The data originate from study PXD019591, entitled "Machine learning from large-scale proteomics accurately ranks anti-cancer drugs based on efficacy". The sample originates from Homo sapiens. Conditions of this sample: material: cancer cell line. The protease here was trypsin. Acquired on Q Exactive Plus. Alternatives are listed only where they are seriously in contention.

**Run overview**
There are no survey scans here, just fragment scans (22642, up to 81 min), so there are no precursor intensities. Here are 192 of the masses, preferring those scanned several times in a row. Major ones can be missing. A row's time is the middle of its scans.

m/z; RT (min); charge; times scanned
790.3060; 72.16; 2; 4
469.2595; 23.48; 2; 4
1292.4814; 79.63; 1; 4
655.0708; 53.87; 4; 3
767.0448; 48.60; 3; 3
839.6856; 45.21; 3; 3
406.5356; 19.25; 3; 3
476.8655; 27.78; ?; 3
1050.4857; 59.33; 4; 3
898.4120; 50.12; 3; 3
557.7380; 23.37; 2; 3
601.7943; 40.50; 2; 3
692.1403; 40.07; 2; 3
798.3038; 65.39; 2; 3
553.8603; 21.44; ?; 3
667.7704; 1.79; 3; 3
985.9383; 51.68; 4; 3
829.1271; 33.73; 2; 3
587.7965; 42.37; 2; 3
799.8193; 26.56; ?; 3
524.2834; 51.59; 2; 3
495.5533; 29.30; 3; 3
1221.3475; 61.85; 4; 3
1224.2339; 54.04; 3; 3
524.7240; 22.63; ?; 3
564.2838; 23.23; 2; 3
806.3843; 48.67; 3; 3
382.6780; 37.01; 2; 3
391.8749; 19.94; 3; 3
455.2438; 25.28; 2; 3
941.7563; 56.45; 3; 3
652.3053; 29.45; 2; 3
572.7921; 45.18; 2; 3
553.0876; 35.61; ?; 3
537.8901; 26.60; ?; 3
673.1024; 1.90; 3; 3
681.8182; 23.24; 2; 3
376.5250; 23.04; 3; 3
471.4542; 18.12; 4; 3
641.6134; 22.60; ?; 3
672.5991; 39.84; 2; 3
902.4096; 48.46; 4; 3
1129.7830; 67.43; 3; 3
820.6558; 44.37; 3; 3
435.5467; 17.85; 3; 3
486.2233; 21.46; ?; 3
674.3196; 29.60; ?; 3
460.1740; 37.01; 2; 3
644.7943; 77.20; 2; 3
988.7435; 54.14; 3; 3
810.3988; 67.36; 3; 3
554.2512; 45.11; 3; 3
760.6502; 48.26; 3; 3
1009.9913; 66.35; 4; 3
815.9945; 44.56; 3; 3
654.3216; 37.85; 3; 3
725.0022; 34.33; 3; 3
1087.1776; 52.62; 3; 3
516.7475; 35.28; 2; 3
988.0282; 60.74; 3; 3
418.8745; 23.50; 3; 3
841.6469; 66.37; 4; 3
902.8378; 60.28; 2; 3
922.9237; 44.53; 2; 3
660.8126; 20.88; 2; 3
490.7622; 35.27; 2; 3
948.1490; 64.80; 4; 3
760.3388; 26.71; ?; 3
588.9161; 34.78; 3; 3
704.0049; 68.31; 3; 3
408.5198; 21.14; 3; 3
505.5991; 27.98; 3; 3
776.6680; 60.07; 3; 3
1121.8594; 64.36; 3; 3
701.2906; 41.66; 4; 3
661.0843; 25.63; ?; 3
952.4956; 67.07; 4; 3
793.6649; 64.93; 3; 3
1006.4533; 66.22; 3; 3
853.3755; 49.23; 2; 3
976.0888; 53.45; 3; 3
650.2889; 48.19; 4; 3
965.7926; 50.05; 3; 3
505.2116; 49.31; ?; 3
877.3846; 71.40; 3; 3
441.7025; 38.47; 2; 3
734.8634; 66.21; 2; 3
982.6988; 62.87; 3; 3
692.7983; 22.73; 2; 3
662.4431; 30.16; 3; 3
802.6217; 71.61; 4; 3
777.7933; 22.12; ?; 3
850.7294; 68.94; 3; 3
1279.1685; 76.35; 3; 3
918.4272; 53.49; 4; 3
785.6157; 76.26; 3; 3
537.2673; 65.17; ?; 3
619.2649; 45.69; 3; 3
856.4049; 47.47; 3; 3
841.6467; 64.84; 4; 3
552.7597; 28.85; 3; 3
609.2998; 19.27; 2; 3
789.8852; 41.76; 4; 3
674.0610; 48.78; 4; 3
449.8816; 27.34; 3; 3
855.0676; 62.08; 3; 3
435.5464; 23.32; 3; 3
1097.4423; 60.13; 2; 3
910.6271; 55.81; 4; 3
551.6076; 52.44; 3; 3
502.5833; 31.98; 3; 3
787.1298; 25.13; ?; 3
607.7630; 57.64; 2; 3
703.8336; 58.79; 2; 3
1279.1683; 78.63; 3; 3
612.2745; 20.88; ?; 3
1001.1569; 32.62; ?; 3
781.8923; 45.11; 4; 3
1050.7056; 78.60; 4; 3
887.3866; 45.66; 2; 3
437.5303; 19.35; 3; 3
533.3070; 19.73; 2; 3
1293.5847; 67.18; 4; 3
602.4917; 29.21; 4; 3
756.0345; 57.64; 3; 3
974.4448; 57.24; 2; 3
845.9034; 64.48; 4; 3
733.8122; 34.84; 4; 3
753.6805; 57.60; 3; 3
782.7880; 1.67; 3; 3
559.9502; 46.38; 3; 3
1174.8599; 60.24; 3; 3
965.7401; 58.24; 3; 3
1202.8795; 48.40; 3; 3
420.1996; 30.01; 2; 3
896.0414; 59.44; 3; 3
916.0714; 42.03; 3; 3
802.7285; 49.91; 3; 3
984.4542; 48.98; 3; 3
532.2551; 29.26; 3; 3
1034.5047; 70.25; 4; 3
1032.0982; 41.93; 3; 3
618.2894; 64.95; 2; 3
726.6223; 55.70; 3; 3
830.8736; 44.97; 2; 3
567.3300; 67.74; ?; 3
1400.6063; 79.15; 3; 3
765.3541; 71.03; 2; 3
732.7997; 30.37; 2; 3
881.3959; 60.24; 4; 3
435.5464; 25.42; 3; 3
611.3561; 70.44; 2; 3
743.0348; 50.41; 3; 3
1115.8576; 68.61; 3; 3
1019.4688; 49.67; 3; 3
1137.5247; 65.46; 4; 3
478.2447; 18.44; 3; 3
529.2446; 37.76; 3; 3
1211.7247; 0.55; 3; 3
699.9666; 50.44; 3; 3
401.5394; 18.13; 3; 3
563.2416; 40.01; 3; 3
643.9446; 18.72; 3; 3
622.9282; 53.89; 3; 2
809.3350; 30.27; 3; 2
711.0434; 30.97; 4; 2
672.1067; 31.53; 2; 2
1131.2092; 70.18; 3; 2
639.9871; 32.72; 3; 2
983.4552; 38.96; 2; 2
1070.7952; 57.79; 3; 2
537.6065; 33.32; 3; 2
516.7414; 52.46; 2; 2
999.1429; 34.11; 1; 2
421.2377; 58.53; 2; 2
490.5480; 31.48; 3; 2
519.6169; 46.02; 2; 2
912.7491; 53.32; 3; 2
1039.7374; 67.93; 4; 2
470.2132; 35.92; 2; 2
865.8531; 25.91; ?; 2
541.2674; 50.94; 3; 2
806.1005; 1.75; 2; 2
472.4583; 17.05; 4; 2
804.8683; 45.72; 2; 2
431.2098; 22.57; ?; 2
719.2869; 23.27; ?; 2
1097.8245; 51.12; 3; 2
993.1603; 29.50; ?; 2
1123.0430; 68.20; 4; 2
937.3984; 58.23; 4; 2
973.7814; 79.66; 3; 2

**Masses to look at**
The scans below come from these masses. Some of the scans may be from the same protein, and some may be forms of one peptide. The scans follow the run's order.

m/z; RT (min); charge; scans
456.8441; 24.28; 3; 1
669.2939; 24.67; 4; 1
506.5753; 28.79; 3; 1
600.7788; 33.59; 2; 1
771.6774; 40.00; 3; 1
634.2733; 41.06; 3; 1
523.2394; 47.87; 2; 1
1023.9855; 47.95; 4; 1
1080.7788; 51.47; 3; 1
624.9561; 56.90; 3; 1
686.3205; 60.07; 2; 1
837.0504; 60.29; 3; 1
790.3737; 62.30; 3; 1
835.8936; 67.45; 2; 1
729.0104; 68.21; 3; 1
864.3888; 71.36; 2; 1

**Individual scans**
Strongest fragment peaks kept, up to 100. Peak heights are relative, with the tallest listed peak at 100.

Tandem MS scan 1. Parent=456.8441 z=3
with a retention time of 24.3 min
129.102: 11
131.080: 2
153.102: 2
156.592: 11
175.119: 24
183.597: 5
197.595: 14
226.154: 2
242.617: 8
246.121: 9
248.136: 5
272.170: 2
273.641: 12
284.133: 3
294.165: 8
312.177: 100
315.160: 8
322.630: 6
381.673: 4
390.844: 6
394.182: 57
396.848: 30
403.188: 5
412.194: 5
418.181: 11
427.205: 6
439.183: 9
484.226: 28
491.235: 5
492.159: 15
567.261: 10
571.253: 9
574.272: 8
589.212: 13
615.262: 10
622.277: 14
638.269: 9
Annotation: 156.592: y2 2+, 175.119: y1, 242.617: y4 2+, 294.165: y2-H2O, 312.177: y2, 412.194: b4-H3PO4, 427.205: y3, 484.226: y4, 492.159: b4-H2O, 571.253: y10-H3PO4 2+, 589.212: b5-H2O, 615.262: y5
Top candidate: EGS[Phospho]RPM[Oxidation]MGDHR (highly likely) / EGS[Phospho]RPMM[Oxidation]GDHR (less likely)
From: Scaffold attachment factor B2 (SAFB2, Q14151)

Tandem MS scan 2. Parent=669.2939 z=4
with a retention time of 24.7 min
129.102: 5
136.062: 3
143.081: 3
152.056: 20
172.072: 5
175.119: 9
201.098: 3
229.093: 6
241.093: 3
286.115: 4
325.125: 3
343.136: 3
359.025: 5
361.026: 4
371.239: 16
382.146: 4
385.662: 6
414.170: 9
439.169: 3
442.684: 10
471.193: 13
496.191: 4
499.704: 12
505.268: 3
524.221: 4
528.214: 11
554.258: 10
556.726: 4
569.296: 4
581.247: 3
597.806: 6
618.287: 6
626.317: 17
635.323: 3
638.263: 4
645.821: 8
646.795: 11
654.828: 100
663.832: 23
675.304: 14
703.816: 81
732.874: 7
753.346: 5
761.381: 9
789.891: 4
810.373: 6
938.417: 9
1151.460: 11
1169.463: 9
Annotation: 143.081: b2, 172.072: int GGG, 175.119: y1, 229.093: int GGGG, 371.239: y3, 505.268: y12-H3PO4 2+, 524.221: b9-H2O, 554.258: y12 2+, 569.296: y14-H3PO4 2+, 581.247: b10-H2O, 597.806: y15-H3PO4 2+, 618.287: y14 2+, 626.317: y16-H3PO4 2+, 638.263: b11-H2O, 646.795: y15 2+, 654.828: y17-H3PO4 2+, 675.304: y16 2+, 703.816: y17 2+, 732.874: y19-H3PO4 2+, 753.346: y18 2+, 761.381: y20-H3PO4 2+, 789.891: y21-H3PO4 2+, 810.373: y20 2+, 1151.460: b20-H2O, 1169.463: b20
Top candidate: AAGGGGGGGGGGGGGGGGGGVGGGGAGGGAGGGRS[Phospho]PVR (highly likely)
From: Short stature homeobox protein 2 (SHOX2, O60902)

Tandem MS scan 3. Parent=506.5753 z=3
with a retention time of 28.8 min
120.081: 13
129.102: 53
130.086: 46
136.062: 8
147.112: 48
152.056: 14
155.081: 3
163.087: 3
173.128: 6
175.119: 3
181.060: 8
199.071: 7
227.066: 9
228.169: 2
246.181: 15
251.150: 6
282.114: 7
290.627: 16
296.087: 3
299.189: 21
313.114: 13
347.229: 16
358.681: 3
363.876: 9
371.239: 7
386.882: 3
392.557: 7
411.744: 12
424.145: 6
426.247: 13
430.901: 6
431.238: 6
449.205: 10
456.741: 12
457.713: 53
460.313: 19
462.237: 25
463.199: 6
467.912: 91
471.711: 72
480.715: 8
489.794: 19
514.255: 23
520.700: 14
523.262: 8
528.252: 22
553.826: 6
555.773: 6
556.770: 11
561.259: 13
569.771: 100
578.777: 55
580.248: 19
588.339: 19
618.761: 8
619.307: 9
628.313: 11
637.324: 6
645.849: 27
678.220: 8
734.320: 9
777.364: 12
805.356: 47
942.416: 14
Annotation: 129.102: y1-H2O, 130.086: y1-NH3, 147.112: y1, 227.066: b2-H2O, 228.169: y2-H2O, 246.181: y2, 299.189: y5 2+, 347.229: y3, 411.744: y8 2+, 460.313: y4, 480.715: b9-H3PO4 2+, 489.794: y9 2+, 520.700: b9-H2O 2+, 553.826: y10 2+, 588.339: y11-H3PO4 2+, 628.313: y11-H2O 2+, 637.324: y11 2+, 645.849: y12-H3PO4 2+, 678.220: b5-H2O
Top candidate: EDS[Phospho]QRPGAHLTVK (almost certain)
From: Heterogeneous nuclear ribonucleoprotein A1 (HNRNPA1, P09651) (or a close relative)

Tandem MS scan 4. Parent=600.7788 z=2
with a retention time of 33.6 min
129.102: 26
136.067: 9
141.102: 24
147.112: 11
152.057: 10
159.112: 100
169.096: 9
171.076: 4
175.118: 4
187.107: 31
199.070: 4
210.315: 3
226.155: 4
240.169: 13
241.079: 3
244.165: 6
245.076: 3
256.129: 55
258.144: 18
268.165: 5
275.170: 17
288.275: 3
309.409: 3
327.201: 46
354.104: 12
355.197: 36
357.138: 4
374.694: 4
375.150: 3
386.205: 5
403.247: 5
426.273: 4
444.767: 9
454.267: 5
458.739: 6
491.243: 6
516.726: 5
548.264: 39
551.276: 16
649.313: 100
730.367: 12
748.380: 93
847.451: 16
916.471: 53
Annotation: 129.102: y1-H2O, 147.112: y1, 159.112: a2, 169.096: b2-H2O, 187.107: b2, 256.129: b3-H3PO4, 258.144: y2-NH3, 275.170: y2, 354.104: b3, 355.197: b4-H3PO4, 374.694: y7 2+, 375.150: int TGSE, 386.205: y3-H2O, 454.267: b5-H3PO4, 458.739: y9-H3PO4 2+, 491.243: y4, 548.264: y5, 649.313: y6, 730.367: y7-H2O, 748.380: y7, 847.451: y8, 916.471: y9-H3PO4
Top candidate: SVS[Phospho]VVTGSEQK (almost certain)
From: Centrosomal protein of 131 kDa (CEP131, Q9UPN4)

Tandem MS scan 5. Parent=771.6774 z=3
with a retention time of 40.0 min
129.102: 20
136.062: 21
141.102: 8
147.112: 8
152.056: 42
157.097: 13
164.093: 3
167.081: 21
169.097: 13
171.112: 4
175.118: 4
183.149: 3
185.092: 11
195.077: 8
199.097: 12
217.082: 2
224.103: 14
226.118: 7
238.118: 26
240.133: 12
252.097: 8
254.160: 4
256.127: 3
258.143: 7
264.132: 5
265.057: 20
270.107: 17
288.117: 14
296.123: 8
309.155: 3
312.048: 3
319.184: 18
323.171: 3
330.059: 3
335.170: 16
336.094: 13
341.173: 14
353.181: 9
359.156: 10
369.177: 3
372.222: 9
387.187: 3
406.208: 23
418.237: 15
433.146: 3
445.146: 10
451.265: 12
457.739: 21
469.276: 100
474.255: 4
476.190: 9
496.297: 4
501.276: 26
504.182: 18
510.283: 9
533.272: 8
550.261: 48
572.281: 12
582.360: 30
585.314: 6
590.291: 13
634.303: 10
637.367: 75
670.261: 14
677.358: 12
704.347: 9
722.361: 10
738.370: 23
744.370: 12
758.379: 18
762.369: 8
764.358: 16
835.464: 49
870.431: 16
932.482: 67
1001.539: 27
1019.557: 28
Annotation: 129.102: y1-H2O, 147.112: y1, 217.082: b2, 238.118: int APS-H2O, 240.133: int AAP, 256.127: int APS, 258.143: y2-NH3, 270.107: b3-H2O, 288.117: b3, 319.184: y6 2+, 323.171: int PPQ, 336.094: int PAS[Phospho], 353.181: int PAPS, 359.156: b4, 372.222: y3, 418.237: y8 2+, 433.146: int PAS[Phospho]P, 451.265: y4-H2O, 469.276: y4, 501.276: y10-H3PO4 2+, 504.182: int PAS[Phospho]PA, 550.261: y10 2+, 585.314: y12-H3PO4 2+, 634.303: y12 2+, 637.367: y6, 677.358: y14-H3PO4 2+, 764.358: b9-H3PO4, 835.464: y8, 1001.539: y10-H3PO4
Top candidate: ESAAPAS[Phospho]PAPSPAPS[Phospho]PTPAPPQK (highly likely)
From: MAP7 domain-containing protein 1 (MAP7D1, Q3KQU3)

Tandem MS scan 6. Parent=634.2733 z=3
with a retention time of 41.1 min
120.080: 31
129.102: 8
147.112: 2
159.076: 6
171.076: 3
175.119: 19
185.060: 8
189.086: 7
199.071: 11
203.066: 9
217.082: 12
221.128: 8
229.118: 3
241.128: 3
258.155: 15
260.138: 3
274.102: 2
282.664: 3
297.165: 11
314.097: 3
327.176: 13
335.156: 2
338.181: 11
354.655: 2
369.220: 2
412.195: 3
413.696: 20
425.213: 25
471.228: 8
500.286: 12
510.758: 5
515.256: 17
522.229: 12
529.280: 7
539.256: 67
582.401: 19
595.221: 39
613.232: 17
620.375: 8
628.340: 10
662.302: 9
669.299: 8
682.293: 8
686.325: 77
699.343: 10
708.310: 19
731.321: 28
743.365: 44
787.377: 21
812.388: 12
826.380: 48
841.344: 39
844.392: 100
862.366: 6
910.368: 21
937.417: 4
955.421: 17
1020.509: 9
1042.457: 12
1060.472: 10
Annotation: 120.080: imm F, 159.076: int GT, 171.076: int ST-H2O, 175.119: y1, 189.086: int ST, 199.071: int SE-H2O, 203.066: int DS, 217.082: int SE, 229.118: int LD, 241.128: b2-NH3, 258.155: b2, 274.102: int SEG, 327.176: b3-H3PO4, 335.156: y5-NH3 2+, 338.181: y2, 354.655: b6-H2O 2+, 413.696: y7-H2O 2+, 425.213: y3, 515.256: b5-H3PO4, 522.229: y4-NH3, 539.256: y4, 595.221: b5-H2O, 613.232: b5, 628.340: b6-H3PO4, 669.299: y5-NH3, 686.325: y5, 708.310: b6-H2O, 743.365: b7-H3PO4, 787.377: y6, 826.380: y7-H2O, 841.344: b7, 844.392: y7, 910.368: b8-H2O, 955.421: y8-H2O, 1042.457: y9-H2O, 1060.472: y9
Top candidate: RTS[Phospho]STLDSEGTFNSYR (more likely than not) / RTSS[Phospho]TLDSEGTFNSYR (less likely)
From: TBC1 domain family member 5 (TBC1D5, Q92609)

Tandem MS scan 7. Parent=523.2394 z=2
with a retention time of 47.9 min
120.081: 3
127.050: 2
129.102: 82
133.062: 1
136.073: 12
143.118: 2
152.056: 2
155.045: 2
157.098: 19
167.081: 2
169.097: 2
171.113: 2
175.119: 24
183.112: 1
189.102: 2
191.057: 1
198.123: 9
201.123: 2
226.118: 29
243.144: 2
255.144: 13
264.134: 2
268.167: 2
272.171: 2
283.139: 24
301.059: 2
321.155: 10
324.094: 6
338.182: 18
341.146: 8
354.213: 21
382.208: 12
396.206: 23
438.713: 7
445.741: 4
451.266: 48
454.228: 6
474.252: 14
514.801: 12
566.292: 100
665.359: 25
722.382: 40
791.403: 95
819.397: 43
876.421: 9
Annotation: 129.102: a2, 136.073: imm Y, 157.098: b2, 175.119: y1, 226.118: b3-H3PO4, 283.139: b4-H3PO4, 321.155: y2-NH3, 324.094: b3, 338.182: y2, 382.208: b5-H3PO4, 396.206: y7-H3PO4 2+, 445.741: y8-H3PO4 2+, 451.266: y3, 474.252: prec-H3PO4 2+, 566.292: y4, 665.359: y5, 722.382: y6, 791.403: y7-H3PO4
Top candidate: GVS[Phospho]GVDLYR (almost certain)
From: Nuclear receptor corepressor 2 (NCOR2, Q9Y618)

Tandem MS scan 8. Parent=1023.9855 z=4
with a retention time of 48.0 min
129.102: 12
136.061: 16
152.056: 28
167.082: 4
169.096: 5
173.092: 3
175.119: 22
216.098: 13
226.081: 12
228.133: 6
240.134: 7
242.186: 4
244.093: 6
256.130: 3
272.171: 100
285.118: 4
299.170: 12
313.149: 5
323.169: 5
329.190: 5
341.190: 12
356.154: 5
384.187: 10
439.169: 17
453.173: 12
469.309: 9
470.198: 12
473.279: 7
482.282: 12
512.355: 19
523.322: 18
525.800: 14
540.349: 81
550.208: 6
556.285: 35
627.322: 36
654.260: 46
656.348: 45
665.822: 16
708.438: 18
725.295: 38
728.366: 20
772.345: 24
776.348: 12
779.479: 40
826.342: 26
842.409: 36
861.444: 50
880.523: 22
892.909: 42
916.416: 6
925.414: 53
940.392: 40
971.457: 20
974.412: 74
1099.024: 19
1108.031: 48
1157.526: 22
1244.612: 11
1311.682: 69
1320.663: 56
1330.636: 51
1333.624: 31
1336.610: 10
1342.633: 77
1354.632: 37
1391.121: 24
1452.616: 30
Annotation: 169.096: int AP, 173.092: int AT, 175.119: y1, 216.098: int TN, 226.081: int NE-H2O, 228.133: int LN, 240.134: int APA, 242.186: b2, 244.093: int NE, 272.171: y2, 299.170: int NLA, 313.149: int PTN, 341.190: y3-H3PO4, 356.154: int PSGN, 384.187: int PTNA, 439.169: y3, 469.309: b4, 470.198: int PSGNN, 482.282: b10-H2O 2+, 512.355: a5, 523.322: b5-NH3, 525.800: b11-H2O 2+, 540.349: b5, 556.285: y5-H3PO4, 627.322: y6-H3PO4, 654.260: y5, 656.348: b13 2+, 708.438: b7, 725.295: y6, 728.366: y7-H3PO4, 779.479: b8, 826.342: y7, 842.409: y8-H3PO4, 880.523: b9, 940.392: y8, 971.457: y9-H3PO4, 1108.031: y21-H3PO4 2+, 1311.682: b13, 1342.633: y26-H3PO4 2+, 1354.632: y13-H3PO4, 1452.616: y13
Top candidate: KLNLAPAATTSNEPSGNNPPTHLSLDPTNAENTASQS[Phospho]PR (highly likely)
From: Death domain-associated protein 6 (DAXX, Q9UER7)

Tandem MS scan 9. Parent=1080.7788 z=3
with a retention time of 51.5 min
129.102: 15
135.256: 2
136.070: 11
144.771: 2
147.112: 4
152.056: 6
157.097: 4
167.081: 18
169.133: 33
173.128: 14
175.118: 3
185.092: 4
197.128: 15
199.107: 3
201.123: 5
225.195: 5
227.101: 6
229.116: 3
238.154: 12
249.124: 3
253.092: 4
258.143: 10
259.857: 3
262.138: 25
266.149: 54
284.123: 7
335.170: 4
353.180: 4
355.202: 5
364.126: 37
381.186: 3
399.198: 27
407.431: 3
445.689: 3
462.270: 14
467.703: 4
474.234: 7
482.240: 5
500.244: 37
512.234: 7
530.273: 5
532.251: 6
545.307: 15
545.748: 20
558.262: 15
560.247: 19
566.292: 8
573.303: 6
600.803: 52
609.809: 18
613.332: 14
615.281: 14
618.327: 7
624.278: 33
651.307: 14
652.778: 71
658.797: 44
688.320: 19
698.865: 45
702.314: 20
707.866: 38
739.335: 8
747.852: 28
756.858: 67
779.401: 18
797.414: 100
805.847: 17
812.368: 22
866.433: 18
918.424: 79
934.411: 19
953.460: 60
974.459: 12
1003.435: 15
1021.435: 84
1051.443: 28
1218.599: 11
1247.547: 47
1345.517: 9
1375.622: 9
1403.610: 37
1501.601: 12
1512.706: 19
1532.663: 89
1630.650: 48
Annotation: 129.102: y1-H2O, 147.112: y1, 157.097: int GV, 167.081: int SP-H2O, 169.133: int PV-CO, 173.128: a2, 185.092: int SP, 197.128: int PV, 199.107: int PE-CO, 201.123: b2, 227.101: int PE, 229.116: int VE, 253.092: int HD, 258.143: b3, 262.138: y2, 284.123: int PEG, 364.126: int PVS[Phospho], 381.186: y3-H2O, 399.198: y3, 467.703: b9-H3PO4 2+, 482.240: y4-H2O, 500.244: y4, 512.234: int PEGVE, 530.273: a5, 558.262: b5, 560.247: int PVS[Phospho]PV, 613.332: y5, 615.281: b6, 624.278: y11 2+, 651.307: int PSLTHD, 652.778: b13-H3PO4 2+, 658.797: y12-H3PO4 2+, 702.314: b7, 756.858: y14-H3PO4 2+, 779.401: y7-H2O, 797.414: y7, 805.847: y14 2+, 866.433: y8-H3PO4, 934.411: b9-H3PO4, 953.460: y9-H3PO4, 1021.435: b10-H3PO4, 1051.443: y9, 1247.547: y11, 1345.517: b12, 1403.610: b14-H3PO4, 1501.601: b14, 1512.706: y14-H3PO4, 1532.663: b15-H3PO4, 1630.650: b15
Top candidate: SLGYHGSS[Phospho]YSPEGVEPVS[Phospho]PVSS[Phospho]PSLTHDK (highly likely)
From: Nuclear receptor corepressor 2 (NCOR2, Q9Y618)

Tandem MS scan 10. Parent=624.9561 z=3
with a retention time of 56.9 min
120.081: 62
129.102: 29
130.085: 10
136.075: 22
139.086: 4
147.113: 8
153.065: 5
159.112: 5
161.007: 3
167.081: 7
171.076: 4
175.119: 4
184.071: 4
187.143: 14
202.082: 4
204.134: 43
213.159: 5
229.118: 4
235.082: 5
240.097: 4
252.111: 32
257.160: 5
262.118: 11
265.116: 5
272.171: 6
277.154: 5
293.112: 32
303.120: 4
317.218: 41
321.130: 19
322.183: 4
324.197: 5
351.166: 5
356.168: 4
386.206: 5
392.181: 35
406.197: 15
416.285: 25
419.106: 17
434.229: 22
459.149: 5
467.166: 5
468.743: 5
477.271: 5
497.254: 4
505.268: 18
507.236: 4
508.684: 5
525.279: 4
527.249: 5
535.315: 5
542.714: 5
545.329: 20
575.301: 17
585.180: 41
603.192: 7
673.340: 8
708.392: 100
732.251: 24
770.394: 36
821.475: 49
Annotation: 120.081: imm F, 129.102: y1-H2O, 130.085: y1-NH3, 136.075: imm Y, 147.113: y1, 159.112: y3 2+, 184.071: int NS-H2O, 202.082: int NS, 204.134: y2, 213.159: int VI, 229.118: int EV, 235.082: b2-NH3, 252.111: b2, 262.118: int FN, 265.116: int YE-CO, 277.154: int IY, 293.112: int YE, 317.218: y3, 321.130: b3-H3PO4, 392.181: int YEV, 406.197: int IYE, 416.285: y4, 419.106: b3, 467.166: b8-H2O 2+, 505.268: int IYEV, 545.329: y5, 585.180: b5-H2O, 603.192: b5, 708.392: y6, 732.251: b6-H2O, 821.475: y7
Top candidate: NHS[Phospho]PSFNSTIYEVIGK (almost certain)
From: Natural killer cell receptor 2B4 (CD244, Q9BZW8)

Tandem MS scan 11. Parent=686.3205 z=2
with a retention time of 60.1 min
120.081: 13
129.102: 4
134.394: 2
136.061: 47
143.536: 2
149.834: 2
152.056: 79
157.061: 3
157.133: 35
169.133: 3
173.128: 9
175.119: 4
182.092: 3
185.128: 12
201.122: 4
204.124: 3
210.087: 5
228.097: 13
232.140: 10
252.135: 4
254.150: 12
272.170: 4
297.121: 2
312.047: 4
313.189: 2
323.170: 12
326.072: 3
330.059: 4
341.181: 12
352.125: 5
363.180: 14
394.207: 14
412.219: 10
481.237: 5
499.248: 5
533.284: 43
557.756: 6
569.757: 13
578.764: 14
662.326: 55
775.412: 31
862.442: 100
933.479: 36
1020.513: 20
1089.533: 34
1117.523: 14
Annotation: 157.133: a2, 173.128: int SI-CO, 175.119: y1, 185.128: b2, 201.122: int SI, 232.140: y2, 254.150: b3-H3PO4, 326.072: int S[Phospho]SA, 341.181: b4-H3PO4, 352.125: b3, 363.180: y3, 412.219: b5-H3PO4, 499.248: b6-H3PO4, 533.284: y5, 662.326: y6, 775.412: y7, 862.442: y8, 933.479: y9, 1020.513: y10, 1089.533: y11-H3PO4
Top candidate: AIS[Phospho]SASIEGLMGR (almost certain)
From: Nuclear receptor corepressor 2 (NCOR2, Q9Y618)

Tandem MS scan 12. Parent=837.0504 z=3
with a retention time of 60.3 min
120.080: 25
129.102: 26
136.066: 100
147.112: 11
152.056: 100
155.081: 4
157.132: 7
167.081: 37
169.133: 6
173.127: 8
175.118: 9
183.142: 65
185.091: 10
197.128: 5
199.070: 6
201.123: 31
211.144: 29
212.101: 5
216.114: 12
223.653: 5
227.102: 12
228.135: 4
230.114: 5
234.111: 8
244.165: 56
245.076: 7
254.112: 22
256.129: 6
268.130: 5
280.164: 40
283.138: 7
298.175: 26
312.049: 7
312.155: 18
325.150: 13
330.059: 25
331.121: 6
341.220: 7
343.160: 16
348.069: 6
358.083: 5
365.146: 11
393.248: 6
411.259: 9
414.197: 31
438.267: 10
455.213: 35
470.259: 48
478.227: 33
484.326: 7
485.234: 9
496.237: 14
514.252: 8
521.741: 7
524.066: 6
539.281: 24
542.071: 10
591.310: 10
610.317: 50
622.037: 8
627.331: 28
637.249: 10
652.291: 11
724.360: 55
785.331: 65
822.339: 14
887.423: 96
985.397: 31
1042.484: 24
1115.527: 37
Annotation: 129.102: y1-H2O, 147.112: y1, 173.127: a2, 201.123: b2, 244.165: y2, 280.164: int PSL-H2O, 298.175: int PSL, 312.155: b3-H2O, 331.121: int DSQ, 411.259: int SLPI, 455.213: int PIED, 470.259: y4, 496.237: b5-H2O, 514.252: b5, 539.281: y5-H3PO4, 610.317: y6-H3PO4, 627.331: b6, 637.249: y5, 724.360: y7-H3PO4, 822.339: y7, 887.423: y8-H3PO4, 985.397: y8, 1115.527: y10-H3PO4
Top candidate: LSEPSLPIEDSQDLYNAS[Phospho]PEPK (almost certain)
From: Claspin (CLSPN, Q9HAW4)

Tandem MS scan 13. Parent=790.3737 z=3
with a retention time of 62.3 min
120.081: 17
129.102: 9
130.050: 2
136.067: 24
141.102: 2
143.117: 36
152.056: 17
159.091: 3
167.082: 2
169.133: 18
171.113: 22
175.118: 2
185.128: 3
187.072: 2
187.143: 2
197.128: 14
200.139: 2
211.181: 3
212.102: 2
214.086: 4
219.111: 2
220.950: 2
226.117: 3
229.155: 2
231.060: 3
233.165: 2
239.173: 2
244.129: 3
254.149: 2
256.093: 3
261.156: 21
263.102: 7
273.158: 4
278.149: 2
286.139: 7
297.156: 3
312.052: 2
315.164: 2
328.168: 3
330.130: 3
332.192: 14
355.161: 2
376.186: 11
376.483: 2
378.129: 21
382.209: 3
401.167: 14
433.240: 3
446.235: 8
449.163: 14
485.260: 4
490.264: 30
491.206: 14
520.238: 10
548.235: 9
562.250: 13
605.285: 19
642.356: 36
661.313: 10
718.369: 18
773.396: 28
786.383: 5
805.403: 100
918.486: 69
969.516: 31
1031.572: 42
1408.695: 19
Annotation: 129.102: y1-H2O, 187.072: b2, 244.129: y3-NH3, 256.093: b3-H2O, 261.156: y3, 273.158: y6 2+, 315.164: y4-NH3, 332.192: y4, 446.235: y5, 485.260: y10 2+, 642.356: y7, 773.396: y8, 969.516: y10
Top candidate: EGSYSSLS[Phospho]PPTLTPVMPVNAGGK (less likely) / EGSYSSLSPPTLT[Phospho]PVMPVNAGGK (less likely) / EGSY[Phospho]SSLSPPTLTPVMPVNAGGK (less likely) / EGSYSS[Phospho]LSPPTLTPVMPVNAGGK (less likely)
From: Probable JmjC domain-containing histone demethylation protein 2C (JMJD1C, Q15652), if the peptide is right

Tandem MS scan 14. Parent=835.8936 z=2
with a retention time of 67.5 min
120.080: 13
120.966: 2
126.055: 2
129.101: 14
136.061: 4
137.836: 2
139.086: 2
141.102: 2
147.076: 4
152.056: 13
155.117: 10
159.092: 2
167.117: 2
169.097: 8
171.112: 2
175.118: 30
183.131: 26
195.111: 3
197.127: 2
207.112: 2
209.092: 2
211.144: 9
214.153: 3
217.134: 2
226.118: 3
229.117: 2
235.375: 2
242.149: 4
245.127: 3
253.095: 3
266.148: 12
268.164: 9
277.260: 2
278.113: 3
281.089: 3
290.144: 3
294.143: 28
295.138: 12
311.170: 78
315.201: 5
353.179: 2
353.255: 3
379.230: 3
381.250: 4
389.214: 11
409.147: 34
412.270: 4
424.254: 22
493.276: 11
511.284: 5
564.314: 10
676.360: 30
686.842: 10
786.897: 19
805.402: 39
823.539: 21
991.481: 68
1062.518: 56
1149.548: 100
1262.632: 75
Annotation: 159.092: imm W, 175.118: y1, 214.153: int LQ-CO, 242.149: int LQ, 253.095: a2, 281.089: b2, 290.144: y2, 311.170: b3-H3PO4, 389.214: y3, 409.147: b3, 424.254: b4-H3PO4, 511.284: b5-H3PO4, 676.360: y6, 686.842: y12-H2O 2+, 786.897: prec-H3PO4 2+, 805.402: y7, 991.481: y8, 1062.518: y9, 1149.548: y10, 1262.632: y11
Top candidate: S[Phospho]LQLSAWESSIVDR (almost certain)
From: MAP7 domain-containing protein 1 (MAP7D1, Q3KQU3)

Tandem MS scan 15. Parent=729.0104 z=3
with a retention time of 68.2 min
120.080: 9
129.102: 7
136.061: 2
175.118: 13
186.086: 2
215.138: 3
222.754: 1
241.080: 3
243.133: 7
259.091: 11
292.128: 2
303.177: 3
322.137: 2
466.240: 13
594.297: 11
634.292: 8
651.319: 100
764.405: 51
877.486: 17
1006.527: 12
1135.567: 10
Annotation: 175.118: y1, 186.086: int GQ, 215.138: int TL, 241.080: int EE-H2O, 243.133: int LE, 259.091: int EE, 292.128: int QY, 303.177: y2, 466.240: y3, 594.297: y4, 634.292: y5-NH3, 651.319: y5, 764.405: y6, 877.486: y7, 1006.527: y8, 1135.567: y9
Top candidate: [Acetyl]-AKS[Phospho]PENSTLEEILGQYQR (about even) / [Acetyl]-AKSPENS[Phospho]TLEEILGQYQR (less likely) / [Acetyl]-AKSPENST[Phospho]LEEILGQYQR (less likely)
From: Serologically defined colon cancer antigen 8 (SDCCAG8, Q86SQ7)

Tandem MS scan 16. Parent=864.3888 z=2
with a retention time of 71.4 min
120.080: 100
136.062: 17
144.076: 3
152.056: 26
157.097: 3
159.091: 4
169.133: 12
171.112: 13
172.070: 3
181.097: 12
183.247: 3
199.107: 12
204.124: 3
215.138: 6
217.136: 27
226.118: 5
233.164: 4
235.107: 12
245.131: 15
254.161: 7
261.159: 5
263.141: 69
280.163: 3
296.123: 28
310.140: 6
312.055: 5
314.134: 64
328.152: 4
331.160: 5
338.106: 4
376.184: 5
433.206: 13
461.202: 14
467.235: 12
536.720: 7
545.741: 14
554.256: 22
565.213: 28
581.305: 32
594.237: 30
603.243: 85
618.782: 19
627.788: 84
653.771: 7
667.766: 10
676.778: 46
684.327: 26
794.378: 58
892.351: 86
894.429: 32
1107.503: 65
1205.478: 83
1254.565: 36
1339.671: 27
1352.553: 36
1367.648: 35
Annotation: 120.080: imm F, 171.112: int PT-CO, 181.097: int PT-H2O, 199.107: int PT, 233.164: int FL-CO, 245.131: y2-H2O, 254.161: int PR, 261.159: int FL, 263.141: y2, 296.123: int PTD-H2O, 310.140: int PTE-H2O, 312.055: b3, 314.134: int PTD, 328.152: int PTE, 376.184: int DFL, 461.202: int PTDF, 467.235: b5-H3PO4, 536.720: b10-H2O 2+, 554.256: b11-H3PO4 2+, 565.213: b5, 581.305: int PRPTE, 594.237: b11-H2O 2+, 603.243: b11 2+, 627.788: b12-H3PO4 2+, 667.766: b12-H2O 2+, 676.778: b12 2+, 684.327: b13-H3PO4 2+, 794.378: b8-H3PO4, 892.351: b8, 1107.503: b11-H3PO4, 1205.478: b11, 1254.565: b12-H3PO4, 1352.553: b12, 1367.648: b13-H3PO4
Top candidate: SGS[Phospho]PRPTEPTDFLML (about even) / S[Phospho]GSPRPTEPTDFLML (about even)
From: Centrosomal protein of 131 kDa (CEP131, Q9UPN4)

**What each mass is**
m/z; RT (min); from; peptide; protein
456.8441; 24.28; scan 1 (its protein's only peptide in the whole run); EGS[Phospho]RPM[Oxidation]MGDHR (site uncertain); SAFB2 (rests on one peptide)
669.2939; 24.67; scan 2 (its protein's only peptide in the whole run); AAGGGGGGGGGGGGGGGGGGVGGGGAGGGAGGGRS[Phospho]PVR; SHOX2 (rests on one peptide)
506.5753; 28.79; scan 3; EDS[Phospho]QRPGAHLTVK; HNRNPA1 (or a close relative)
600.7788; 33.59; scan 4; SVS[Phospho]VVTGSEQK; CEP131
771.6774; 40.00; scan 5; ESAAPAS[Phospho]PAPSPAPS[Phospho]PTPAPPQK; MAP7D1
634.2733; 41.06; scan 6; RTS[Phospho]STLDSEGTFNSYR (site uncertain); TBC1D5
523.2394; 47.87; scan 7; GVS[Phospho]GVDLYR; NCOR2
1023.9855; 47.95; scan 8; KLNLAPAATTSNEPSGNNPPTHLSLDPTNAENTASQS[Phospho]PR; DAXX
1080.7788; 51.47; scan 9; SLGYHGSS[Phospho]YSPEGVEPVS[Phospho]PVSS[Phospho]PSLTHDK; NCOR2
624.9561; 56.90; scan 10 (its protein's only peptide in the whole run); NHS[Phospho]PSFNSTIYEVIGK; CD244 (rests on one peptide)
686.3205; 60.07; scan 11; AIS[Phospho]SASIEGLMGR; NCOR2
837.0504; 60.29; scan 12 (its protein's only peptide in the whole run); LSEPSLPIEDSQDLYNAS[Phospho]PEPK; CLSPN (rests on one peptide)
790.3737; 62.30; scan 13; EGSYSSLS[Phospho]PPTLTPVMPVNAGGK (only a guess); JMJD1C, if the peptide is right
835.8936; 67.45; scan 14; S[Phospho]LQLSAWESSIVDR; MAP7D1
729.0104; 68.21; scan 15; [Acetyl]-AKS[Phospho]PENSTLEEILGQYQR (site uncertain); SDCCAG8
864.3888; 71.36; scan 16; SGS[Phospho]PRPTEPTDFLML (site uncertain); CEP131

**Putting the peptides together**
- Scans 4 and 16: 2 peptides of Centrosomal protein of 131 kDa (CEP131, Q9UPN4). These scans cover residues 45-55 and 87-101 of its 1083 residues.
- Scans 5 and 14: 2 peptides of MAP7 domain-containing protein 1 (MAP7D1, Q3KQU3). These scans cover residues 286-299 and 538-560 of its 841 residues.
- Scans 7, 9 and 11: 3 peptides of Nuclear receptor corepressor 2 (NCOR2, Q9Y618). These scans cover residues 1321-1333, 1617-1625 and 2037-2065 of its 2514 residues.